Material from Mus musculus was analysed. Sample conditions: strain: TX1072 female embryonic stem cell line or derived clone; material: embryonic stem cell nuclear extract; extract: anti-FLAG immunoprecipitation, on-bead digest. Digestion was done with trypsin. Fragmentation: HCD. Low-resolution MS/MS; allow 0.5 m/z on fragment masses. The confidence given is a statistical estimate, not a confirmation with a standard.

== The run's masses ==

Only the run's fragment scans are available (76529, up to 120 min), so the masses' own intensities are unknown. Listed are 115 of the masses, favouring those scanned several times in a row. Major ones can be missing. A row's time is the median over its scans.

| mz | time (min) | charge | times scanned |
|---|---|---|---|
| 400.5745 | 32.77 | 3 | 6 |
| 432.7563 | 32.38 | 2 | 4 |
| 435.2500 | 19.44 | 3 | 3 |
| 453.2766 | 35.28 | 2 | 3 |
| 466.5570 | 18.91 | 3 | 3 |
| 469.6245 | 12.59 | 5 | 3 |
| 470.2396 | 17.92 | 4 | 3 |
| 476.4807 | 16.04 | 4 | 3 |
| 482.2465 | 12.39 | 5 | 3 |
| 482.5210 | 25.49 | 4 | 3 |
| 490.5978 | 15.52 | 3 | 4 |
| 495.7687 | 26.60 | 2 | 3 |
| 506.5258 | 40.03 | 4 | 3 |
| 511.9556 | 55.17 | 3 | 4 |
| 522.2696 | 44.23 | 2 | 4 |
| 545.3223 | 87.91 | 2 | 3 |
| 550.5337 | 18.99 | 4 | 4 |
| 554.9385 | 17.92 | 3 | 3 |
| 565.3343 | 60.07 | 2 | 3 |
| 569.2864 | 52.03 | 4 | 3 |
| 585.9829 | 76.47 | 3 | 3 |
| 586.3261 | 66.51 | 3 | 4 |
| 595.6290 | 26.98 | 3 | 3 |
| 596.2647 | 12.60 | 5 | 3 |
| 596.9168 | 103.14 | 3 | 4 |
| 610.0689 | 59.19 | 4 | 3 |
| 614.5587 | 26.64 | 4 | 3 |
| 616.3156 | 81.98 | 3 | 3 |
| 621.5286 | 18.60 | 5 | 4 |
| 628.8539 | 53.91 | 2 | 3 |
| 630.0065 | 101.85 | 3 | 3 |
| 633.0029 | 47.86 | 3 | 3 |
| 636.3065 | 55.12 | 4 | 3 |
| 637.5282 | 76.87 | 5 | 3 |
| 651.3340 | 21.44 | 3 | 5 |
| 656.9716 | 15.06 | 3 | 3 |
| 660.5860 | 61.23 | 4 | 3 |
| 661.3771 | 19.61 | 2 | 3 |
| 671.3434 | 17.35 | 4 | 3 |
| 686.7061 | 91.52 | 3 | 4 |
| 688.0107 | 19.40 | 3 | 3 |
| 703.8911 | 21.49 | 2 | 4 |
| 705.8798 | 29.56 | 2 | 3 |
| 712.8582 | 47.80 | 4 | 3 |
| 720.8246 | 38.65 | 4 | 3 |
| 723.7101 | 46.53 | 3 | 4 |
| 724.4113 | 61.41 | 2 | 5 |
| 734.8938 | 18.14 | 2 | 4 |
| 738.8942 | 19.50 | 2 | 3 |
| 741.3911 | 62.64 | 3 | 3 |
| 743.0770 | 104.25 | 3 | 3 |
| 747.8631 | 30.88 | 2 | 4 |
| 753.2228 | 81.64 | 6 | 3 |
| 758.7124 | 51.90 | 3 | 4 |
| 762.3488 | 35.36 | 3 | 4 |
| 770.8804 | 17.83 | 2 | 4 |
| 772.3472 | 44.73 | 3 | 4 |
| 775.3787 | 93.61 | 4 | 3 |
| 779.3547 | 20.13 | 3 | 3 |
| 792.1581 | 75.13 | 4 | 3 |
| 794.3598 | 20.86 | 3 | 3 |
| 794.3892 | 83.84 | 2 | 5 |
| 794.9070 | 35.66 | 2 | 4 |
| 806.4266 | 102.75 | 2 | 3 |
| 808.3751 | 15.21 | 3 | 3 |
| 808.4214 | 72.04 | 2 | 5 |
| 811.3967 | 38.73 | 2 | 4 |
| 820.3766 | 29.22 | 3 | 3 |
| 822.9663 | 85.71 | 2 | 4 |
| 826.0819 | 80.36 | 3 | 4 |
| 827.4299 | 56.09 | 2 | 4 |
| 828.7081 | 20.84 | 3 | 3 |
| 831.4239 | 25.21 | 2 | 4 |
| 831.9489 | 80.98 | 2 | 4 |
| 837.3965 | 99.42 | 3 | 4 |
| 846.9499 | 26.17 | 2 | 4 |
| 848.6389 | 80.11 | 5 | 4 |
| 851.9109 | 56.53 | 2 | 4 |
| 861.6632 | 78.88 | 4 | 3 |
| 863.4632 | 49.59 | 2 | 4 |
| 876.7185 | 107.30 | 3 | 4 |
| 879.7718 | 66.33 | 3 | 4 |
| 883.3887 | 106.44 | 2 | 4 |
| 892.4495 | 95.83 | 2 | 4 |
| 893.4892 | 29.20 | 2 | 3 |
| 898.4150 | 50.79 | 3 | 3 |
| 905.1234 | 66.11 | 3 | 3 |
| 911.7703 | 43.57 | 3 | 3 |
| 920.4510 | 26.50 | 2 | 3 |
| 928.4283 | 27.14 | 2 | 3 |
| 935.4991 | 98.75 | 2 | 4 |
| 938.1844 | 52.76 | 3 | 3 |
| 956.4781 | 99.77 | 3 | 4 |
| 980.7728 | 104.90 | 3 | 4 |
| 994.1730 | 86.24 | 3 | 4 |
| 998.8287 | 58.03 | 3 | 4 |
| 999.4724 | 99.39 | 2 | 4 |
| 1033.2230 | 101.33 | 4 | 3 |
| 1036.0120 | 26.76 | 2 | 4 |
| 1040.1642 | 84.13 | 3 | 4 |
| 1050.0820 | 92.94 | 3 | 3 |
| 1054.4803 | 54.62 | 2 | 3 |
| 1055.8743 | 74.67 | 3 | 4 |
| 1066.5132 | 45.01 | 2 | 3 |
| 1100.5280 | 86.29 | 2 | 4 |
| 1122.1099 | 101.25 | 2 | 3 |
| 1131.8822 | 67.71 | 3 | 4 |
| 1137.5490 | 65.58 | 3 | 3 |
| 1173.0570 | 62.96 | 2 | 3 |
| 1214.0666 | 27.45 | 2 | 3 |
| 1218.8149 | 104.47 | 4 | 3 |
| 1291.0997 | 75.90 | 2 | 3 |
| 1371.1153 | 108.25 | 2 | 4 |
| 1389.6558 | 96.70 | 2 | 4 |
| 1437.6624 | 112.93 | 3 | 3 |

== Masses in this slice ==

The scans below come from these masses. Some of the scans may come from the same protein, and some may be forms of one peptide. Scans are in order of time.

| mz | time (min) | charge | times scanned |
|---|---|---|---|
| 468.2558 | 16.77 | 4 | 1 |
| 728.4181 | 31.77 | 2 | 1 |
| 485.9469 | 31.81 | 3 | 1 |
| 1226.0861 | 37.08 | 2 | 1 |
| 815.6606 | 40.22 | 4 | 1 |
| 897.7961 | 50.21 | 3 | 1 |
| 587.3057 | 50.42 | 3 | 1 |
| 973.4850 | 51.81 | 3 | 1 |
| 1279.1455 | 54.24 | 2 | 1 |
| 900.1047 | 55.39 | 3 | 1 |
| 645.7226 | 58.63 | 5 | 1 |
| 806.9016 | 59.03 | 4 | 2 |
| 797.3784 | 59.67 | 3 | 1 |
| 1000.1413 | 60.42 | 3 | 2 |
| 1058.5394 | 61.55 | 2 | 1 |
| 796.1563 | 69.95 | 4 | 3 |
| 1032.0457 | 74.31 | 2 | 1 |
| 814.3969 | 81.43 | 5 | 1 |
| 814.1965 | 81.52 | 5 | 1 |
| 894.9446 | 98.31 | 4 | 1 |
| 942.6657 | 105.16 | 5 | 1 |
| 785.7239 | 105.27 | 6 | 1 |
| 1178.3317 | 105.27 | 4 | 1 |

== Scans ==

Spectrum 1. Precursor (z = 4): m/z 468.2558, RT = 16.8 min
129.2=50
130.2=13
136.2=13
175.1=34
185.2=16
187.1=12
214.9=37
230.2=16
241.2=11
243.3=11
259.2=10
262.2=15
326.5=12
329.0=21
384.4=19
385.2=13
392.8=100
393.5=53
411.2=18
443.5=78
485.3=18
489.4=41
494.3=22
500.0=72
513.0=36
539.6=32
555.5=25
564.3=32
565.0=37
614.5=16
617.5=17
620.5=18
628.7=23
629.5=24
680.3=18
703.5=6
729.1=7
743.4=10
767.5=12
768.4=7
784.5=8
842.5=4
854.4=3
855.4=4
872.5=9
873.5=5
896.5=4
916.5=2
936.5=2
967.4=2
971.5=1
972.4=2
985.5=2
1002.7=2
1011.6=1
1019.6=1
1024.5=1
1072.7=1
Call: TKSPAEEELTPSAVVRR
Reliability: 99%
What each peak is: 175.1 y1 | 784.5 y7 | 392.8 y7²⁺ | 443.5 y8²⁺ | 500.0 y9²⁺ | 564.3 y10²⁺ | 628.7 y11²⁺ | 729.1 y13²⁺ | 230.2 b2 | 485.3 b5 | 243.3 b5²⁺ | 614.5 b6 | 743.4 b7 | 872.5 b8 | 985.5 b9 | 767.5 y7-NH3 | 555.5 y10-H2O²⁺ | 854.4 b8-H2O | 855.4 b8-NH3 | 768.4 y7-NH3 isotope | 873.5 b8 isotope

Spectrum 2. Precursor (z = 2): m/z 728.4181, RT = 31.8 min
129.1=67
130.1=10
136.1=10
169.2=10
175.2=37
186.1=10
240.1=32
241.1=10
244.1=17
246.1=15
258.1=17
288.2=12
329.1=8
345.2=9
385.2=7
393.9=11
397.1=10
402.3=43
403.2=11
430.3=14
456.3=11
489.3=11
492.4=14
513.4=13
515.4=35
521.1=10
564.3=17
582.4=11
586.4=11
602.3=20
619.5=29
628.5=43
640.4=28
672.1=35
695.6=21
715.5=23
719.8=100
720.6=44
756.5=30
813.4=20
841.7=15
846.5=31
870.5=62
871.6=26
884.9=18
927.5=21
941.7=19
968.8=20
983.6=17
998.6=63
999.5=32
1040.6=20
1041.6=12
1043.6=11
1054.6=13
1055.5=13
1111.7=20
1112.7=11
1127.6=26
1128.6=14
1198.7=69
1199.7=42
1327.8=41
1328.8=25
Call: KESLQNQLINIR
Reliability: 99%
What each peak is: 175.2 y1 | 288.2 y2 | 402.3 y3 | 515.4 y4 | 628.5 y5 | 756.5 y6 | 870.5 y7 | 998.6 y8 | 1111.7 y9 | 1198.7 y10 | 1327.8 y11 | 258.1 b2 | 345.2 b3 | 586.4 b5 | 941.7 b8 | 1054.6 b9 | 385.2 y3-NH3 | 240.1 b2-H2O | 430.3 a4 | 719.8 precursor-H2O²⁺ | 403.2 y3 isotope | 871.6 y7 isotope | 999.5 y8 isotope | 1112.7 y9 isotope | 1199.7 y10 isotope | 1328.8 y11 isotope

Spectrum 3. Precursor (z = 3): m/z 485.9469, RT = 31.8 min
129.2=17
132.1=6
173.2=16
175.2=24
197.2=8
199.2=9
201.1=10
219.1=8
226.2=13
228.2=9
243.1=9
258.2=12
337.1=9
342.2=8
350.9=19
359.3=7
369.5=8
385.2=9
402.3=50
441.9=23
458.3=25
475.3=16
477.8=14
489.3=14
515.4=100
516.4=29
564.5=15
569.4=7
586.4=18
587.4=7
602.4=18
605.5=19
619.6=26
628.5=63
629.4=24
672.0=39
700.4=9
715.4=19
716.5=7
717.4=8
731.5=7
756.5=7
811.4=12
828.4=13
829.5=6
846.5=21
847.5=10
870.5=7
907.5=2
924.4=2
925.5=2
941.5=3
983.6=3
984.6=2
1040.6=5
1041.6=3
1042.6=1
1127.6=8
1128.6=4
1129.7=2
The same neutral mass as scan 2, at another charge and at about the same time. Shared peaks include that scan's b5, b8, y1, y3, y4, y5, y6 and y7.
Call: KESLQNQLINIR
Reliability: 99%
What each peak is: 175.2 y1 | 402.3 y3 | 515.4 y4 | 628.5 y5 | 756.5 y6 | 870.5 y7 | 173.2 b3²⁺ | 458.3 b4 | 586.4 b5 | 700.4 b6 | 350.9 b6²⁺ | 828.4 b7 | 941.5 b8 | 385.2 y3-NH3 | 569.4 b5-NH3 | 811.4 b7-NH3 | 258.2 b2 or y4²⁺ | 516.4 y4 isotope | 587.4 b5 isotope | 629.4 y5 isotope | 829.5 b7 isotope

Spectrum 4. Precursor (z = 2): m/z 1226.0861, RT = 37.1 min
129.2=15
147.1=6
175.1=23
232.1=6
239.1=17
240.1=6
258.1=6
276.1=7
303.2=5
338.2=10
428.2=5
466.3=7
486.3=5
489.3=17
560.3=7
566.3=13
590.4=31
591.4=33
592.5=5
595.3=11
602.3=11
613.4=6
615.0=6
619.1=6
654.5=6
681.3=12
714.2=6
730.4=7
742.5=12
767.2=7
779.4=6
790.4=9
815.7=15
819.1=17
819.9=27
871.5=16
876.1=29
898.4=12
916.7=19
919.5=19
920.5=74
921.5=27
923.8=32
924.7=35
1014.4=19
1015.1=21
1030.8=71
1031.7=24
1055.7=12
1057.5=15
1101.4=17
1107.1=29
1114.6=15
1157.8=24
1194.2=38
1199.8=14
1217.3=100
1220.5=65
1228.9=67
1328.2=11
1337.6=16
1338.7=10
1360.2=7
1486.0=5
Call: HTVKFEEQDDFESEKLWQR
Reliability: 99%
What each peak is: 175.1 y1 | 303.2 y2 | 489.3 y3 | 602.3 y4 | 730.4 y5 | 1337.6 y10 | 1107.1 y17²⁺ | 1157.8 y18²⁺ | 239.1 b2 | 338.2 b3 | 466.3 b4 | 613.4 b5 | 742.5 b6 | 871.5 b7 | 1114.6 b9 | 595.3 b5-H2O | 714.2 a6 | 1057.5 y8-H2O or y16²⁺ | 1217.3 precursor-H2O²⁺ | 1338.7 y10 isotope

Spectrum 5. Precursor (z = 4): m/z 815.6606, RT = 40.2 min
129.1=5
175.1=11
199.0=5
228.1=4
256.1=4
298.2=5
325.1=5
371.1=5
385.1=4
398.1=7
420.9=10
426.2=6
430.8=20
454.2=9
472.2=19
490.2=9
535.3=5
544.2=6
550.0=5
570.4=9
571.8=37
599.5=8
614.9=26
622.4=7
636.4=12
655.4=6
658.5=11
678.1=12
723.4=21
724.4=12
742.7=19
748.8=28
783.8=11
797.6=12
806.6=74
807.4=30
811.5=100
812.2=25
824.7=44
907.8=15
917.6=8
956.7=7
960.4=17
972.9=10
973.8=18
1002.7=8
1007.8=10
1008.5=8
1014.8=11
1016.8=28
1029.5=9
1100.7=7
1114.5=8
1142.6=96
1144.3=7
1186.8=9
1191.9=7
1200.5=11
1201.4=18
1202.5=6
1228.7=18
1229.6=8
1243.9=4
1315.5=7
Call: QGRDANPTPTRDLPQPSLSPASLHSQGFER
Reliability: 90%
What each peak is: 175.1 y1 | 636.4 y5 | 723.4 y6 | 430.8 y7²⁺ | 1228.7 y11 | 614.9 y11²⁺ | 658.5 y12²⁺ | 806.6 y15²⁺ | 420.9 b8²⁺ | 655.4 b12²⁺ | 824.7 b15²⁺ | 972.9 b18²⁺ | 1016.8 b19²⁺ | 678.1 b19³⁺ | 1100.7 b21²⁺ | 1144.3 b22²⁺ | 1029.5 b29³⁺ | 1114.5 y10-NH3 | 325.1 b3-NH3 | 1007.8 b19-H2O²⁺ | 811.5 precursor-H2O⁴⁺ | 724.4 y6 isotope | 1229.6 y11 isotope

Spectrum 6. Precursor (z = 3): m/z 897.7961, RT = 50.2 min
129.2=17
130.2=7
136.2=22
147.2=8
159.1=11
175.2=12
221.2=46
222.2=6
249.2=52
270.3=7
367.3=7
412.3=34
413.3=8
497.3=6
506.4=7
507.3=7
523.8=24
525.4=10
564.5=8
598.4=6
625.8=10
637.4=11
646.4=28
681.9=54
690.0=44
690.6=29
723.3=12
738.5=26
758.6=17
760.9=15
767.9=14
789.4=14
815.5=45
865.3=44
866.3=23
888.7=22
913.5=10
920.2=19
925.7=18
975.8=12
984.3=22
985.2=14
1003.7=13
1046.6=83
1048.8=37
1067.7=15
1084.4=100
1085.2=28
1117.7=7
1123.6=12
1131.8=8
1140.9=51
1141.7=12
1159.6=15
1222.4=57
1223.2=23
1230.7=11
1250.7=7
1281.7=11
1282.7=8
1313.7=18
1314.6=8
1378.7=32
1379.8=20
Call: TFYIAEQVSHHPPISAFYVSNRK
Reliability: 99%
What each peak is: 147.2 y1 | 913.5 y7 | 1281.7 y11 | 1378.7 y12 | 690.0 y12²⁺ | 758.6 y13²⁺ | 506.4 y13³⁺ | 920.2 y16²⁺ | 1048.8 y18²⁺ | 1084.4 y19²⁺ | 723.3 y19³⁺ | 1140.9 y20²⁺ | 760.9 y20³⁺ | 1222.4 y21²⁺ | 815.5 y21³⁺ | 249.2 b2 | 412.3 b3 | 525.4 b4 | 1313.7 b11 | 129.2 y1-H2O | 1131.8 y20-H2O²⁺ | 1159.6 b10-NH3 | 221.2 a2 | 984.3 y17²⁺ or y8 | 136.2 imm. Y | 413.3 b3 isotope | 1282.7 y11 isotope | 1314.6 b11 isotope | 1379.8 y12 isotope

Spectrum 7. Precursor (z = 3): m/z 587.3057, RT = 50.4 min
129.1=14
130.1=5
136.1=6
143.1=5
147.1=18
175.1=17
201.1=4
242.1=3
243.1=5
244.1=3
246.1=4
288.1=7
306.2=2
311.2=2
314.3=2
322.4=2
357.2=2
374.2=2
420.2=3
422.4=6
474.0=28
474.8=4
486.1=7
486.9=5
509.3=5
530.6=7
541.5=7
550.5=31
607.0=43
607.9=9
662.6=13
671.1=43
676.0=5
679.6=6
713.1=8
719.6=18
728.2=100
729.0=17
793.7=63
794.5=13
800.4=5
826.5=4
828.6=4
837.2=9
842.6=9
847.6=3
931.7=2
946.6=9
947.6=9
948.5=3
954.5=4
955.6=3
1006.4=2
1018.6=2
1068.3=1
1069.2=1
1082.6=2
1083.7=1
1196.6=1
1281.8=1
Call: SSMNQLQQWVNLRR
Reliability: 99%
What each peak is: 422.4 y6²⁺ | 550.5 y8²⁺ | 607.0 y9²⁺ | 671.1 y10²⁺ | 728.2 y11²⁺ | 837.2 y13²⁺ | 306.2 b3 | 420.2 b4 | 826.5 y6-NH3 | 954.5 y7-NH3 | 662.6 y10-NH3²⁺ | 719.6 y11-NH3²⁺ | 288.1 b3-H2O | 147.1 a2 | 175.1 y1 or b2 | 793.7 y12²⁺ or b13²⁺ | 955.6 y7-NH3 isotope

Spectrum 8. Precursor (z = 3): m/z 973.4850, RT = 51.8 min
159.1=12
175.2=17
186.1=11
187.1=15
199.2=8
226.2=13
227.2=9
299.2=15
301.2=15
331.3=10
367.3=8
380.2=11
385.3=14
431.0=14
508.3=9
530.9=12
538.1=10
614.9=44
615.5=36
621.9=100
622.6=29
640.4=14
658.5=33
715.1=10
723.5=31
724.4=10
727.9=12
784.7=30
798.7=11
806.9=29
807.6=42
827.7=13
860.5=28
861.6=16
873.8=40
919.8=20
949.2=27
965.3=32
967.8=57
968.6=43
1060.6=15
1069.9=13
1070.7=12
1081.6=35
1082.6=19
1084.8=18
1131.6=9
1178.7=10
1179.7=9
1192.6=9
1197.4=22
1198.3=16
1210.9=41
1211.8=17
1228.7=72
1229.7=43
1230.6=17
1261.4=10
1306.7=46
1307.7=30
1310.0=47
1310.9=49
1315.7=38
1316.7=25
Relative to scan 5, this peptide measures about 341.18 Da lighter. Recurring here: that scan's y1, y6, y7²⁺, y11, y11²⁺, y12²⁺ and y15²⁺.
Call: DANPTPTRDLPQPSLSPASLHSQGFER
Reliability: 99%
What each peak is: 175.2 y1 | 226.2 y3²⁺ | 508.3 y4 | 723.5 y6 | 860.5 y7 | 431.0 y7²⁺ | 1060.6 y9 | 530.9 y9²⁺ | 1131.6 y10 | 1228.7 y11 | 614.9 y11²⁺ | 1315.7 y12 | 658.5 y12²⁺ | 715.1 y13²⁺ | 806.9 y15²⁺ | 919.8 y17²⁺ | 1210.9 y22²⁺ | 1261.4 y23²⁺ | 1310.0 y24²⁺ | 873.8 y24³⁺ | 187.1 b2 | 301.2 b3 | 1081.6 b10 | 1178.7 b11 | 1306.7 b12 | 380.2 b4-H2O | 159.1 a2 | 967.8 precursor-H2O³⁺ | 724.4 y6 isotope | 861.6 y7 isotope | 1082.6 b10 isotope | 1179.7 b11 isotope | 1229.7 y11 isotope | 1307.7 b12 isotope | 1316.7 y12 isotope

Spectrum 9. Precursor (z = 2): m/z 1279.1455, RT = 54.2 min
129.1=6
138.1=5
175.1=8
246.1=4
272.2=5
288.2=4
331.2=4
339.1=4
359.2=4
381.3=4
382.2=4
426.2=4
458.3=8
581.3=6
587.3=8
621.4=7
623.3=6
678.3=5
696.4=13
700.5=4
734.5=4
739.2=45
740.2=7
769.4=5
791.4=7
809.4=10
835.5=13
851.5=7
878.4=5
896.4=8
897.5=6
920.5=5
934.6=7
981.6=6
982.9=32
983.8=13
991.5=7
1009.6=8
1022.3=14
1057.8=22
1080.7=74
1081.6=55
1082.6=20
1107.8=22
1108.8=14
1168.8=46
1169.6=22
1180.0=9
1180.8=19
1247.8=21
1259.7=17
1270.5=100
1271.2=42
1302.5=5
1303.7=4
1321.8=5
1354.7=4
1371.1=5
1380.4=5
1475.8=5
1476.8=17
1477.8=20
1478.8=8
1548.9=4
Call: EGKEHDLSISSDSTHVTLYGLLR
Reliability: 99%
What each peak is: 175.1 y1 | 288.2 y2 | 458.3 y4 | 621.4 y5 | 734.5 y6 | 835.5 y7 | 934.6 y8 | 1259.7 y11 | 1548.9 y14 | 1057.8 y19²⁺ | 581.3 b5 | 696.4 b6 | 809.4 b7 | 896.4 b8 | 1009.6 b9 | 426.2 b4-H2O | 678.3 b6-H2O | 791.4 b7-H2O | 878.4 b8-H2O | 991.5 b9-H2O | 981.6 a9 | 1270.5 precursor-H2O²⁺ | 897.5 b8 isotope

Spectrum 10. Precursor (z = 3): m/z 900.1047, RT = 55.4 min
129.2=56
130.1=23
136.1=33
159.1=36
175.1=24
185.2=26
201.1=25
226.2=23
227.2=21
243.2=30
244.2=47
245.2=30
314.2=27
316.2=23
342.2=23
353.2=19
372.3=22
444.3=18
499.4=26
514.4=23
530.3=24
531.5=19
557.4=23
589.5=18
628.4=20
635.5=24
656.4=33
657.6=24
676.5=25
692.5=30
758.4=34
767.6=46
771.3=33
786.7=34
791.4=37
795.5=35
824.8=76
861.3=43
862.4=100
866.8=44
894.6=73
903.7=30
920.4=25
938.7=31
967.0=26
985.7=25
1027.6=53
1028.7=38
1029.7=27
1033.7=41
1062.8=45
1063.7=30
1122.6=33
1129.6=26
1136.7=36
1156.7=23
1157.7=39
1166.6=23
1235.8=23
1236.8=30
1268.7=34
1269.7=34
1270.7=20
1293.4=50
Call: no confident match

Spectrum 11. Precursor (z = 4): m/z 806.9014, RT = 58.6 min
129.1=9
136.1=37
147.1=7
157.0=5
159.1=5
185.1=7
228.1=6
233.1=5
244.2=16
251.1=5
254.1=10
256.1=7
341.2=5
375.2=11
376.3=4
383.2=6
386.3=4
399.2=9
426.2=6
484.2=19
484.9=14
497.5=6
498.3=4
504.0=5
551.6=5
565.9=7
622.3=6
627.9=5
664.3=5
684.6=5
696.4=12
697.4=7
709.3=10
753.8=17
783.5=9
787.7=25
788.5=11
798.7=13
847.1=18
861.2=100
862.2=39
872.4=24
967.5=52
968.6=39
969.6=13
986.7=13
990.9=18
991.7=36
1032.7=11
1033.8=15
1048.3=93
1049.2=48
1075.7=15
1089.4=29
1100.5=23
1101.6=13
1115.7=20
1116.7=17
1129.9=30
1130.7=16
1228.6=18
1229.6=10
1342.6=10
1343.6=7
Call: YDYLGDRRPVPAGLFPYNYPSSPTVHDK
Reliability: 90%
What each peak is: 147.1 y1 | 399.2 y3 | 696.4 y6 | 783.5 y7 | 967.5 y9 | 484.2 y9²⁺ | 565.9 y10²⁺ | 551.6 y14³⁺ | 664.3 y18³⁺ | 787.7 b14²⁺ | 861.2 b15²⁺ | 990.9 b17²⁺ | 1048.3 b18²⁺ | 1129.9 b19²⁺ | 129.1 y1-H2O | 244.2 y2-H2O | 986.7 y18-H2O²⁺ | 709.3 b6-H2O | 251.1 a2 | 136.1 imm. Y | 697.4 y6 isotope | 968.6 y9 isotope

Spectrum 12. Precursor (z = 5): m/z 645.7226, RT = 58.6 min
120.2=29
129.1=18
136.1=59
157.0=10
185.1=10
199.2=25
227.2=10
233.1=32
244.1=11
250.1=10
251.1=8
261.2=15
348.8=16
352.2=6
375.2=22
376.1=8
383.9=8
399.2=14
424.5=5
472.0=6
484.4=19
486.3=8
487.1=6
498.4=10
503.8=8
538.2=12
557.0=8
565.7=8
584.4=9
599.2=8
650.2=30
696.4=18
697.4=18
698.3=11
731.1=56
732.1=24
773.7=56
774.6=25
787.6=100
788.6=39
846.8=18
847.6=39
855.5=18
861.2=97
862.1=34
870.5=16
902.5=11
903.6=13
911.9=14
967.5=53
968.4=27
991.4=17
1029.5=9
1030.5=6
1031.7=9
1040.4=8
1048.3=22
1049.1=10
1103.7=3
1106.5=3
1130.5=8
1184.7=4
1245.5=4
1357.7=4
Same neutral mass as scan 11, in a different charge state and at about the same time. Shared peaks include that scan's b15²⁺, b17²⁺, b18²⁺, y3, y6, y9, y9²⁺ and y10²⁺.
Call: YDYLGDRRPVPAGLFPYNYPSSPTVHDK
Reliability: 90%
What each peak is: 399.2 y3 | 498.4 y4 | 599.2 y5 | 696.4 y6 | 348.8 y6²⁺ | 870.5 y8 | 967.5 y9 | 484.4 y9²⁺ | 1130.5 y10 | 565.7 y10²⁺ | 911.9 y16²⁺ | 697.4 y19³⁺ | 731.1 b13²⁺ | 787.6 b14²⁺ | 861.2 b15²⁺ | 991.4 b17²⁺ | 1048.3 b18²⁺ | 129.1 y1-H2O | 244.1 y2-H2O | 902.5 y16-H2O²⁺ | 261.2 b2-H2O | 584.4 a5 | 120.2 imm. F | 136.1 imm. Y | 968.4 y9 isotope

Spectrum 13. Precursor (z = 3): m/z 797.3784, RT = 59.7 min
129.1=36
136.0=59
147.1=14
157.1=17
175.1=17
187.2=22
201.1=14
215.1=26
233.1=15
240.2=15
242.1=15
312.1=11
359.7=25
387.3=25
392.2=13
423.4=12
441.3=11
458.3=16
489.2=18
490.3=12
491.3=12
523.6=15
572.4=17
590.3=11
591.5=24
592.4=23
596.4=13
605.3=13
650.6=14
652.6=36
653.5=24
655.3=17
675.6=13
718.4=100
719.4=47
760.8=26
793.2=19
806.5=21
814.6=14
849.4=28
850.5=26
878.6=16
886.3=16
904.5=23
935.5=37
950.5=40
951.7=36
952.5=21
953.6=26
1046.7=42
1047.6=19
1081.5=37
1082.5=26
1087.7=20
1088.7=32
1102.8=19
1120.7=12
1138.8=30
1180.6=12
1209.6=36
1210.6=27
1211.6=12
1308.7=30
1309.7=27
Call: LTFLNRGEDYVMTMPYAHCK with an M+1 precursor
Reliability: 99%
What each peak is: 147.1 y1 | 387.3 y3 | 458.3 y4 | 718.4 y6 | 849.4 y7 | 950.5 y8 | 1081.5 y9 | 1180.6 y10 | 1138.8 y19²⁺ | 215.1 b2 | 1046.7 b9 | 1209.6 b10 | 605.3 b10²⁺ | 1308.7 b11 | 129.1 y1-H2O | 572.4 b5-NH3 | 596.4 b10-H2O²⁺ | 187.2 a2 | 136.0 imm. Y | 719.4 y6 isotope | 1047.6 b9 isotope | 1082.5 y9 isotope | 1210.6 b10 isotope | 1309.7 b11 isotope

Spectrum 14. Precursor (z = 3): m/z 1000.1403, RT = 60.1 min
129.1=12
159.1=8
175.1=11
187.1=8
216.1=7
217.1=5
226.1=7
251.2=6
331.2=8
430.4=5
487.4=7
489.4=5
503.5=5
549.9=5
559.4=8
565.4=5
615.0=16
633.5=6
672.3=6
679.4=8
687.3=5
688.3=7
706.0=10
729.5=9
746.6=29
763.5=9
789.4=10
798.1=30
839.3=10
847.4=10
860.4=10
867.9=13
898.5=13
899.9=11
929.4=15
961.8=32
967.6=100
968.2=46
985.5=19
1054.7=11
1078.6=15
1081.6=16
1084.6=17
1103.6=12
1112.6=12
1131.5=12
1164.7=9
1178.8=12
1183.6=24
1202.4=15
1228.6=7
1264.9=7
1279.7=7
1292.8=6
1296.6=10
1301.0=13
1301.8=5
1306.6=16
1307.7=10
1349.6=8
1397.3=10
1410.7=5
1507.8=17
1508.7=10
Compared with scan 8, the neutral mass is about 79.97 Da heavier. Recurring here: scan 8's b11, b12, y1, y3²⁺, y7, y10, y11 and y11²⁺. Shifted by that mass, divided by the ion's charge: scan 8's y24²⁺ to 1349.6.
Call: DANPTPTRDLPQPSLS[+79.9663]PASLHSQGFER
Reliability: 85%
Next best: DANPTPTRDLPQPS[+79.9663]LSPASLHSQGFER, 10%
What each peak is for the leading candidate: 175.1 y1 | 226.1 y3²⁺ | 860.4 y7 | 487.4 y8²⁺ | 1131.5 y10 | 1228.6 y11 | 615.0 y11²⁺ | 1202.4 y21²⁺ | 1349.6 y24²⁺ | 961.8 y26³⁺ | 187.1 b2 | 1081.6 b10 | 1178.8 b11 | 1306.6 b12 | 1410.7 y13-H3PO4 | 706.0 y13-H3PO4²⁺ | 789.4 y14-H2O²⁺ | 679.4 b7-H2O | 159.1 a2 | 798.1 y15-H3PO4²⁺ or y14²⁺ | 1301.0 y23²⁺ or y24-H3PO4²⁺ | 967.6 precursor-H3PO4³⁺ | 1307.7 b12 isotope

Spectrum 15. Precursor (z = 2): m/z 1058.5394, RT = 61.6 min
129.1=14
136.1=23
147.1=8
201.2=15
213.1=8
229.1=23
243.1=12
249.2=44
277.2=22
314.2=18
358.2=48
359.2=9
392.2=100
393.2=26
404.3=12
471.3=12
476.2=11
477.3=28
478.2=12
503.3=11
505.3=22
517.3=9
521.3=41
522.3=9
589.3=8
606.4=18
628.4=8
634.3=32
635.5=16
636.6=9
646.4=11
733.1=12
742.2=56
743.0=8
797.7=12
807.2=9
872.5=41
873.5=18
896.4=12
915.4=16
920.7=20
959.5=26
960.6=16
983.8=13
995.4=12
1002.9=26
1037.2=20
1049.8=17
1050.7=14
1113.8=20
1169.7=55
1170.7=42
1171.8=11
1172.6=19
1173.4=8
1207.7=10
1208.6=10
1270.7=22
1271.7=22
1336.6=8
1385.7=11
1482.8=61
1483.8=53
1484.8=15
Call: YIDLEPDTPLSPEELKEK
Reliability: 99%
What each peak is: 147.1 y1 | 404.3 y3 | 517.3 y4 | 646.4 y5 | 872.5 y7 | 959.5 y8 | 1169.7 y10 | 1270.7 y11 | 1385.7 y12 | 1482.8 y13 | 742.2 y13²⁺ | 920.7 y16²⁺ | 277.2 b2 | 392.2 b3 | 505.3 b4 | 634.3 b5 | 129.1 y1-H2O | 628.4 y5-H2O | 249.2 a2 | 477.3 a4 | 606.4 a5 | 1049.8 precursor-H2O²⁺ | 393.2 b3 isotope | 635.5 b5 isotope | 873.5 y7 isotope | 960.6 y8 isotope | 1170.7 y10 isotope | 1271.7 y11 isotope | 1483.8 y13 isotope

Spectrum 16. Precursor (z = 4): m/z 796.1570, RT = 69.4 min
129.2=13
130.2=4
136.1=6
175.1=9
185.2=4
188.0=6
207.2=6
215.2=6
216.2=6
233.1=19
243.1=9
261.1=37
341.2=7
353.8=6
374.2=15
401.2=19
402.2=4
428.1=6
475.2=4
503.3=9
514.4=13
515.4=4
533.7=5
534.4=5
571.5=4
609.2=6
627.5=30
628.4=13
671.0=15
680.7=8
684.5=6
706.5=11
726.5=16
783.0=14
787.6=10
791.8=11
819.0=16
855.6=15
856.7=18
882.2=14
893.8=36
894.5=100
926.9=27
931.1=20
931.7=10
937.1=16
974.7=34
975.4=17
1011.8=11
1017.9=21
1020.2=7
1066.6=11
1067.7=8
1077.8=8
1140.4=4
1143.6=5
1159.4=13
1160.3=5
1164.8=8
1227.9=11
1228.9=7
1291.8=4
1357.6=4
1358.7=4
Call: MELEPQHYDVDISKELSTPDKVLIPER
Reliability: 99%
What each peak is: 175.1 y1 | 401.2 y3 | 514.4 y4 | 627.5 y5 | 726.5 y6 | 428.1 y7²⁺ | 1066.6 y9 | 684.5 y12²⁺ | 856.7 y15²⁺ | 1020.2 y18²⁺ | 1077.8 y19²⁺ | 1159.4 y20²⁺ | 1227.9 y21²⁺ | 819.0 y21³⁺ | 1291.8 y22²⁺ | 893.8 y23³⁺ | 937.1 y24³⁺ | 974.7 y25³⁺ | 1017.9 y26³⁺ | 261.1 b2 | 374.2 b3 | 503.3 b4 | 1143.6 b9 | 1357.6 b11 | 1164.8 b20²⁺ | 243.1 b2-H2O | 233.1 a2 | 475.2 a4 | 791.8 precursor-H2O⁴⁺ | 136.1 imm. Y | 402.2 y3 isotope | 515.4 y4 isotope | 628.4 y5 isotope | 1067.7 y9 isotope | 1358.7 b11 isotope

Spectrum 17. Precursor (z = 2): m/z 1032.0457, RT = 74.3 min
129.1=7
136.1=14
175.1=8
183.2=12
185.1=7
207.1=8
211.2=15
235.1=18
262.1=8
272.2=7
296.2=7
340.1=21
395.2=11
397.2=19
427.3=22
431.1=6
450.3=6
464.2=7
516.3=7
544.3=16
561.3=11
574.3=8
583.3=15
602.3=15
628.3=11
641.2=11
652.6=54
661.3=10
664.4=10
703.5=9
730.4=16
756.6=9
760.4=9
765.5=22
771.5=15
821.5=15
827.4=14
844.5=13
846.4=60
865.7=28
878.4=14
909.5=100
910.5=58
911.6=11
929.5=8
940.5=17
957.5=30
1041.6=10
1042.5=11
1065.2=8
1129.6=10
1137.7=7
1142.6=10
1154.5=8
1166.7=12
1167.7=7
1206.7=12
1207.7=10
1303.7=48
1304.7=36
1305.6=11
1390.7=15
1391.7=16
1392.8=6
Call: AYVPLESPPTVPPLPNESR
Reliability: 99%
What each peak is: 175.1 y1 | 262.1 y2 | 602.3 y5 | 909.5 y8 | 1206.7 y11 | 1303.7 y12 | 652.6 y12²⁺ | 1390.7 y13 | 865.7 y16²⁺ | 235.1 b2 | 431.1 b4 | 544.3 b5 | 1154.5 b11 | 207.1 a2 | 516.3 a5 | 760.4 b7 or y14²⁺ | 136.1 imm. Y | 910.5 y8 isotope | 1207.7 y11 isotope | 1304.7 y12 isotope | 1391.7 y13 isotope

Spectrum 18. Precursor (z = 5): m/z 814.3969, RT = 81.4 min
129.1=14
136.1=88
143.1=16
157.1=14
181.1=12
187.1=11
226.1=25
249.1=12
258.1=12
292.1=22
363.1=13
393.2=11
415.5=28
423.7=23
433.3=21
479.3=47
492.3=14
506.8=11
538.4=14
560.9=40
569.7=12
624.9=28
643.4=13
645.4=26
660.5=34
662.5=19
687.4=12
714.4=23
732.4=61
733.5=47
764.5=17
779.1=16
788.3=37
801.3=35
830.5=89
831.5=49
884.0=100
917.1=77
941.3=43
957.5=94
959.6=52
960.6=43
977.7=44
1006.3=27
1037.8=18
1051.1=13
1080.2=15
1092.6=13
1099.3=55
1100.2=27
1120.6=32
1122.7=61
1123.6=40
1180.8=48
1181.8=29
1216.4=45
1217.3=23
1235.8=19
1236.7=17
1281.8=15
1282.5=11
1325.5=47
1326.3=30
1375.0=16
Call: LYRPDSPQYQAVSMAYGEHLMQEHLYEPAGLVFAR with an M+1 precursor
Reliability: 75%
Next best: LYRPDSPQYQAVSMAYGEHLMQ[+0.9840]EHLYEPAGLVFAR, 10%
What each peak is for the leading candidate: 393.2 y3 | 492.3 y4 | 662.5 y6 | 733.5 y7 | 830.5 y8 | 959.6 y9 | 1122.7 y10 | 1235.8 y11 | 1006.3 y17²⁺ | 1099.3 y19²⁺ | 1180.8 y20²⁺ | 1216.4 y21²⁺ | 1281.8 y22²⁺ | 1325.5 y23²⁺ | 884.0 y23³⁺ | 1375.0 y24²⁺ | 917.1 y24³⁺ | 1037.8 y27³⁺ | 433.3 b3 | 645.4 b5 | 732.4 b6 | 415.5 b7²⁺ | 957.5 b8 | 479.3 b8²⁺ | 1120.6 b9 | 560.9 b9²⁺ | 624.9 b10²⁺ | 660.5 b11²⁺ | 157.1 y1-H2O | 249.1 a2 | 1092.6 a9 | 714.4 b6-H2O or y18³⁺ | 1080.2 y28³⁺ or b27³⁺ | 136.1 imm. Y | 831.5 y8 isotope | 1123.6 y10 isotope | 1236.7 y11 isotope

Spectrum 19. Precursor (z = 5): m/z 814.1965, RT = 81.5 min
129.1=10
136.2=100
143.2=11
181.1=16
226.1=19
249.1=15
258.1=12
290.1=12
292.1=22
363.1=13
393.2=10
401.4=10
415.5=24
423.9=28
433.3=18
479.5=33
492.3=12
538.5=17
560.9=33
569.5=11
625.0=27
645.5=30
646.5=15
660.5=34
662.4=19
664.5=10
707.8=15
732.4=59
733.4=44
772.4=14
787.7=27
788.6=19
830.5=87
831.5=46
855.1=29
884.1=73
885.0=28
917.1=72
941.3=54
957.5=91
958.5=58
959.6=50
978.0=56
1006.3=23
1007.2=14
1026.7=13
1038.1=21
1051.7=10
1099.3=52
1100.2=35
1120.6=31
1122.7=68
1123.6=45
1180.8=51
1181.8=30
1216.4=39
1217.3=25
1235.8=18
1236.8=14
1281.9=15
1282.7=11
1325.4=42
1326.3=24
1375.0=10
Call: LYRPDSPQYQAVSMAYGEHLMQEHLYEPAGLVFAR
Reliability: 99%
What each peak is: 393.2 y3 | 492.3 y4 | 662.4 y6 | 830.5 y8 | 959.6 y9 | 1122.7 y10 | 1235.8 y11 | 1006.3 y17²⁺ | 1099.3 y19²⁺ | 1180.8 y20²⁺ | 787.7 y20³⁺ | 1216.4 y21²⁺ | 1281.9 y22²⁺ | 1325.4 y23²⁺ | 884.1 y23³⁺ | 1375.0 y24²⁺ | 917.1 y24³⁺ | 433.3 b3 | 732.4 b6 | 415.5 b7²⁺ | 957.5 b8 | 479.5 b8²⁺ | 1120.6 b9 | 560.9 b9²⁺ | 625.0 b10²⁺ | 660.5 b11²⁺ | 249.1 a2 | 645.5 b5 or y6-NH3 | 136.2 imm. Y | 831.5 y8 isotope | 958.5 b8 isotope | 1123.6 y10 isotope | 1236.8 y11 isotope

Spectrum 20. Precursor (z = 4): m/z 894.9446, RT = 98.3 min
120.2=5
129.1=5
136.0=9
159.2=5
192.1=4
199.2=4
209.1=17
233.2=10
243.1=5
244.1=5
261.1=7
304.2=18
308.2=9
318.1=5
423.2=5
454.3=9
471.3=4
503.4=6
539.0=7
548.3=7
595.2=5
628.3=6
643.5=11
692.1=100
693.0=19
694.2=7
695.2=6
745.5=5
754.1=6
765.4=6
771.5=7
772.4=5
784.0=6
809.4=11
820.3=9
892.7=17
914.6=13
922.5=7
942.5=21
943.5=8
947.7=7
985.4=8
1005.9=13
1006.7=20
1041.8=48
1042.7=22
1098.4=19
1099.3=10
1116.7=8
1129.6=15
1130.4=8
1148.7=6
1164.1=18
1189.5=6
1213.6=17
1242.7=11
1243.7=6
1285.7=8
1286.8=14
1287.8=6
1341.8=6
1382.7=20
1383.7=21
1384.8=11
Call: AHVDSFNYAALEGLSHAVQAIPPFEFAFKDER
Reliability: 99%
What each peak is: 304.2 y2 | 765.4 y6 | 1285.7 y10 | 643.5 y10²⁺ | 1382.7 y11 | 692.1 y11²⁺ | 784.0 y13²⁺ | 1286.8 y23²⁺ | 209.1 b2 | 308.2 b3 | 423.2 b4 | 771.5 b7 | 503.4 b9²⁺ | 539.0 b10²⁺ | 1189.5 b11 | 892.7 b17²⁺ | 1005.9 b19²⁺ | 1041.8 b20²⁺ | 1098.4 b21²⁺ | 120.2 imm. F | 136.0 imm. Y | 1383.7 y11 isotope

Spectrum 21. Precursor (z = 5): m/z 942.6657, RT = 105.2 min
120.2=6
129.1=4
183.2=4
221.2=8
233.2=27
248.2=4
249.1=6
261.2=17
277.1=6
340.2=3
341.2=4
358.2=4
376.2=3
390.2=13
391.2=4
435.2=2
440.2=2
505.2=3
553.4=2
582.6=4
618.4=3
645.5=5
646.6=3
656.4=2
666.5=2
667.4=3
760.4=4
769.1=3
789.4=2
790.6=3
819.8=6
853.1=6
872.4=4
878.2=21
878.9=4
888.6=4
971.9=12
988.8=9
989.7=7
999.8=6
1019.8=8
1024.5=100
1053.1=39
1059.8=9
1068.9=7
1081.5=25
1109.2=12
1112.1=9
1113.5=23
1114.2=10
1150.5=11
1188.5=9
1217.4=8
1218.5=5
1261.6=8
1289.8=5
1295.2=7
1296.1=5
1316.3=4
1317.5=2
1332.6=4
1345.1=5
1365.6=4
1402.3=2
Call: LFELDPLTGEWHYKFSDTRPWDPLNDMIQFEKDGVIQTK
Reliability: 90%
What each peak is: 248.2 y2 | 376.2 y3 | 645.5 y6 | 760.4 y7 | 888.6 y8 | 769.1 y13²⁺ | 1316.3 y22²⁺ | 878.2 y22³⁺ | 261.2 b2 | 390.2 b3 | 618.4 b5 | 1217.4 b20²⁺ | 129.1 y1-H2O | 1081.5 b18-H2O²⁺ | 233.2 a2 | 988.8 y17²⁺ or y25-NH3³⁺ | 120.2 imm. F | 391.2 b3 isotope

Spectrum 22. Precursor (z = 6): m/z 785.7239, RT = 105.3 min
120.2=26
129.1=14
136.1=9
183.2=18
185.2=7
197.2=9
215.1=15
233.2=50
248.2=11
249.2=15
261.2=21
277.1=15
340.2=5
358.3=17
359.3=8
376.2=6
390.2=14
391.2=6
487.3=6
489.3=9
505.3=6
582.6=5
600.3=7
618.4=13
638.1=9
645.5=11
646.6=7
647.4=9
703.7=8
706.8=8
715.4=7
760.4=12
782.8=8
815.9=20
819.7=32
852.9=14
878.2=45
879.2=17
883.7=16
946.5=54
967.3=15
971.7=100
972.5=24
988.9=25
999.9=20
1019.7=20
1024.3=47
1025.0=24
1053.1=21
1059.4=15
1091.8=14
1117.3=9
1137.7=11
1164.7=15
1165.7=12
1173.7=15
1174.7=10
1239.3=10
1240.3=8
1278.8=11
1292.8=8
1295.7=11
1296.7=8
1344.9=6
Same neutral mass as scan 21, at another charge and at about the same time. The peaks in common include that scan's b2, b3, b5, y2, y3, y6, y7 and y22³⁺.
Call: LFELDPLTGEWHYKFSDTRPWDPLNDMIQFEKDGVIQTK
Reliability: 90%
What each peak is: 248.2 y2 | 376.2 y3 | 489.3 y4 | 645.5 y6 | 760.4 y7 | 1164.7 y10 | 1292.8 y11 | 703.7 y12²⁺ | 883.7 y15²⁺ | 878.2 y22³⁺ | 261.2 b2 | 390.2 b3 | 618.4 b5 | 715.4 b6 | 129.1 y1-H2O | 600.3 b5-H2O | 233.2 a2 | 358.3 y3-H2O or b6²⁺ | 782.8 precursor-H2O⁶⁺ | 120.2 imm. F | 136.1 imm. Y | 1165.7 y10 isotope

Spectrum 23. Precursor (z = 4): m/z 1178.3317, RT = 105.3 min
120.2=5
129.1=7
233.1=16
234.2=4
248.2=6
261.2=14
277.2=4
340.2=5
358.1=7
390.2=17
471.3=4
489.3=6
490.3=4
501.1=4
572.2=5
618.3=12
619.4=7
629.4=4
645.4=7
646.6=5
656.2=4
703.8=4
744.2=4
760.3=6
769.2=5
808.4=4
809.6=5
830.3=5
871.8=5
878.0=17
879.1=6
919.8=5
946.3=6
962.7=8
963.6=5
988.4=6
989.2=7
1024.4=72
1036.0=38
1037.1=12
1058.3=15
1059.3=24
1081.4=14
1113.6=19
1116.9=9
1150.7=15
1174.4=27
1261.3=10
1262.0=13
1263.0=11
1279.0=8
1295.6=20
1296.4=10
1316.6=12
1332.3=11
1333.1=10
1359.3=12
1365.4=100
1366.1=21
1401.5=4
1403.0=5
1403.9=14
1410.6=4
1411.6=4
Call: LFELDPLTGEWHYKFSDTRPWDPLNDMIQFEKDGVIQTK with an M+1 precursor
Reliability: 65%
Next best: LFELDPLTGEWHYKFSDTRPWDPLNDMIQ[+0.9840]FEKDGVIQTK, 10%; LFELDPLTGEWHYKFSDTRPWDPLN[+0.9840]DMIQFEKDGVIQTK, 5%
What each peak is for the leading candidate: 248.2 y2 | 489.3 y4 | 645.4 y6 | 760.3 y7 | 1316.6 y22²⁺ | 878.0 y22³⁺ | 1261.3 y31³⁺ | 1332.3 y33³⁺ | 261.2 b2 | 390.2 b3 | 618.3 b5 | 129.1 y1-H2O | 471.3 y4-H2O | 233.1 a2 | 120.2 imm. F

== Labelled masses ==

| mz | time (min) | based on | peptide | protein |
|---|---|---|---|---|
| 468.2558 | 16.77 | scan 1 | TKSPAEEELTPSAVVRR | Plekha6 |
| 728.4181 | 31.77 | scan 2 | KESLQNQLINIR | Plekha6 |
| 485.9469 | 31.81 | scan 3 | KESLQNQLINIR | Plekha6 |
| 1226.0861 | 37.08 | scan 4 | HTVKFEEQDDFESEKLWQR | Osbpl8 |
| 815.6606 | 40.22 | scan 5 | QGRDANPTPTRDLPQPSLSPASLHSQGFER | Osbpl8 |
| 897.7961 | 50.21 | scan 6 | TFYIAEQVSHHPPISAFYVSNRK | Osbpl8 |
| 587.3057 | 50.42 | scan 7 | SSMNQLQQWVNLRR | Plekha6 |
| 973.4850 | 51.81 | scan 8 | DANPTPTRDLPQPSLSPASLHSQGFER | Osbpl8 |
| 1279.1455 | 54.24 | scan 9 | EGKEHDLSISSDSTHVTLYGLLR | Osbpl8 |
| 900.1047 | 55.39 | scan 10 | not assigned | - |
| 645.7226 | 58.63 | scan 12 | YDYLGDRRPVPAGLFPYNYPSSPTVHDK | Plekha6 |
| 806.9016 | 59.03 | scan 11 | YDYLGDRRPVPAGLFPYNYPSSPTVHDK | Plekha6 |
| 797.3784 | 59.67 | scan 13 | LTFLNRGEDYVMTMPYAHCK with an M+1 precursor | Osbpl8 |
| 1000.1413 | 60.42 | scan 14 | DANPTPTRDLPQPSLS[+79.9663]PASLHSQGFER (site uncertain) | Osbpl8 |
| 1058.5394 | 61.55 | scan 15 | YIDLEPDTPLSPEELKEK | Plekha6 |
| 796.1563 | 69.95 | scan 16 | MELEPQHYDVDISKELSTPDKVLIPER | Plekha6 |
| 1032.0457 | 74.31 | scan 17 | AYVPLESPPTVPPLPNESR | Plekha6 |
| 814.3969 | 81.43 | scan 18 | LYRPDSPQYQAVSMAYGEHLMQEHLYEPAGLVFAR with an M+1 precursor (uncertain) | Elp1 |
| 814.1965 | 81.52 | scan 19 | LYRPDSPQYQAVSMAYGEHLMQEHLYEPAGLVFAR | Elp1 |
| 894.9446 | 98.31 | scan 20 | AHVDSFNYAALEGLSHAVQAIPPFEFAFKDER | Polr1b |
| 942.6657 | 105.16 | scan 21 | LFELDPLTGEWHYKFSDTRPWDPLNDMIQFEKDGVIQTK | Osbpl8 |
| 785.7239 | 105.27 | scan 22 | LFELDPLTGEWHYKFSDTRPWDPLNDMIQFEKDGVIQTK | Osbpl8 |
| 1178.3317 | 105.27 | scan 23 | LFELDPLTGEWHYKFSDTRPWDPLNDMIQFEKDGVIQTK with an M+1 precursor (modification uncertain) | Osbpl8 |

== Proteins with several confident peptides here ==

- Scans 1, 2, 3, 7, 11, 12, 15, 16 and 17: 7 peptides of Pleckstrin homology domain-containing family A member 6 (Plekha6, Q7TQG1). These scans cover residues 313-326, 509-536, 663-674, 810-828, 899-915 and 1028-1072 of its 1173 residues.
- Scans 4, 5, 6, 8, 9, 13, 14, 21, 22 and 23: 7 peptides of Oxysterol-binding protein-related protein 8 (Osbpl8, B9EJ86). These scans cover residues 47-76, 277-299, 505-527, 557-576, 671-689 and 731-769 of its 889 residues.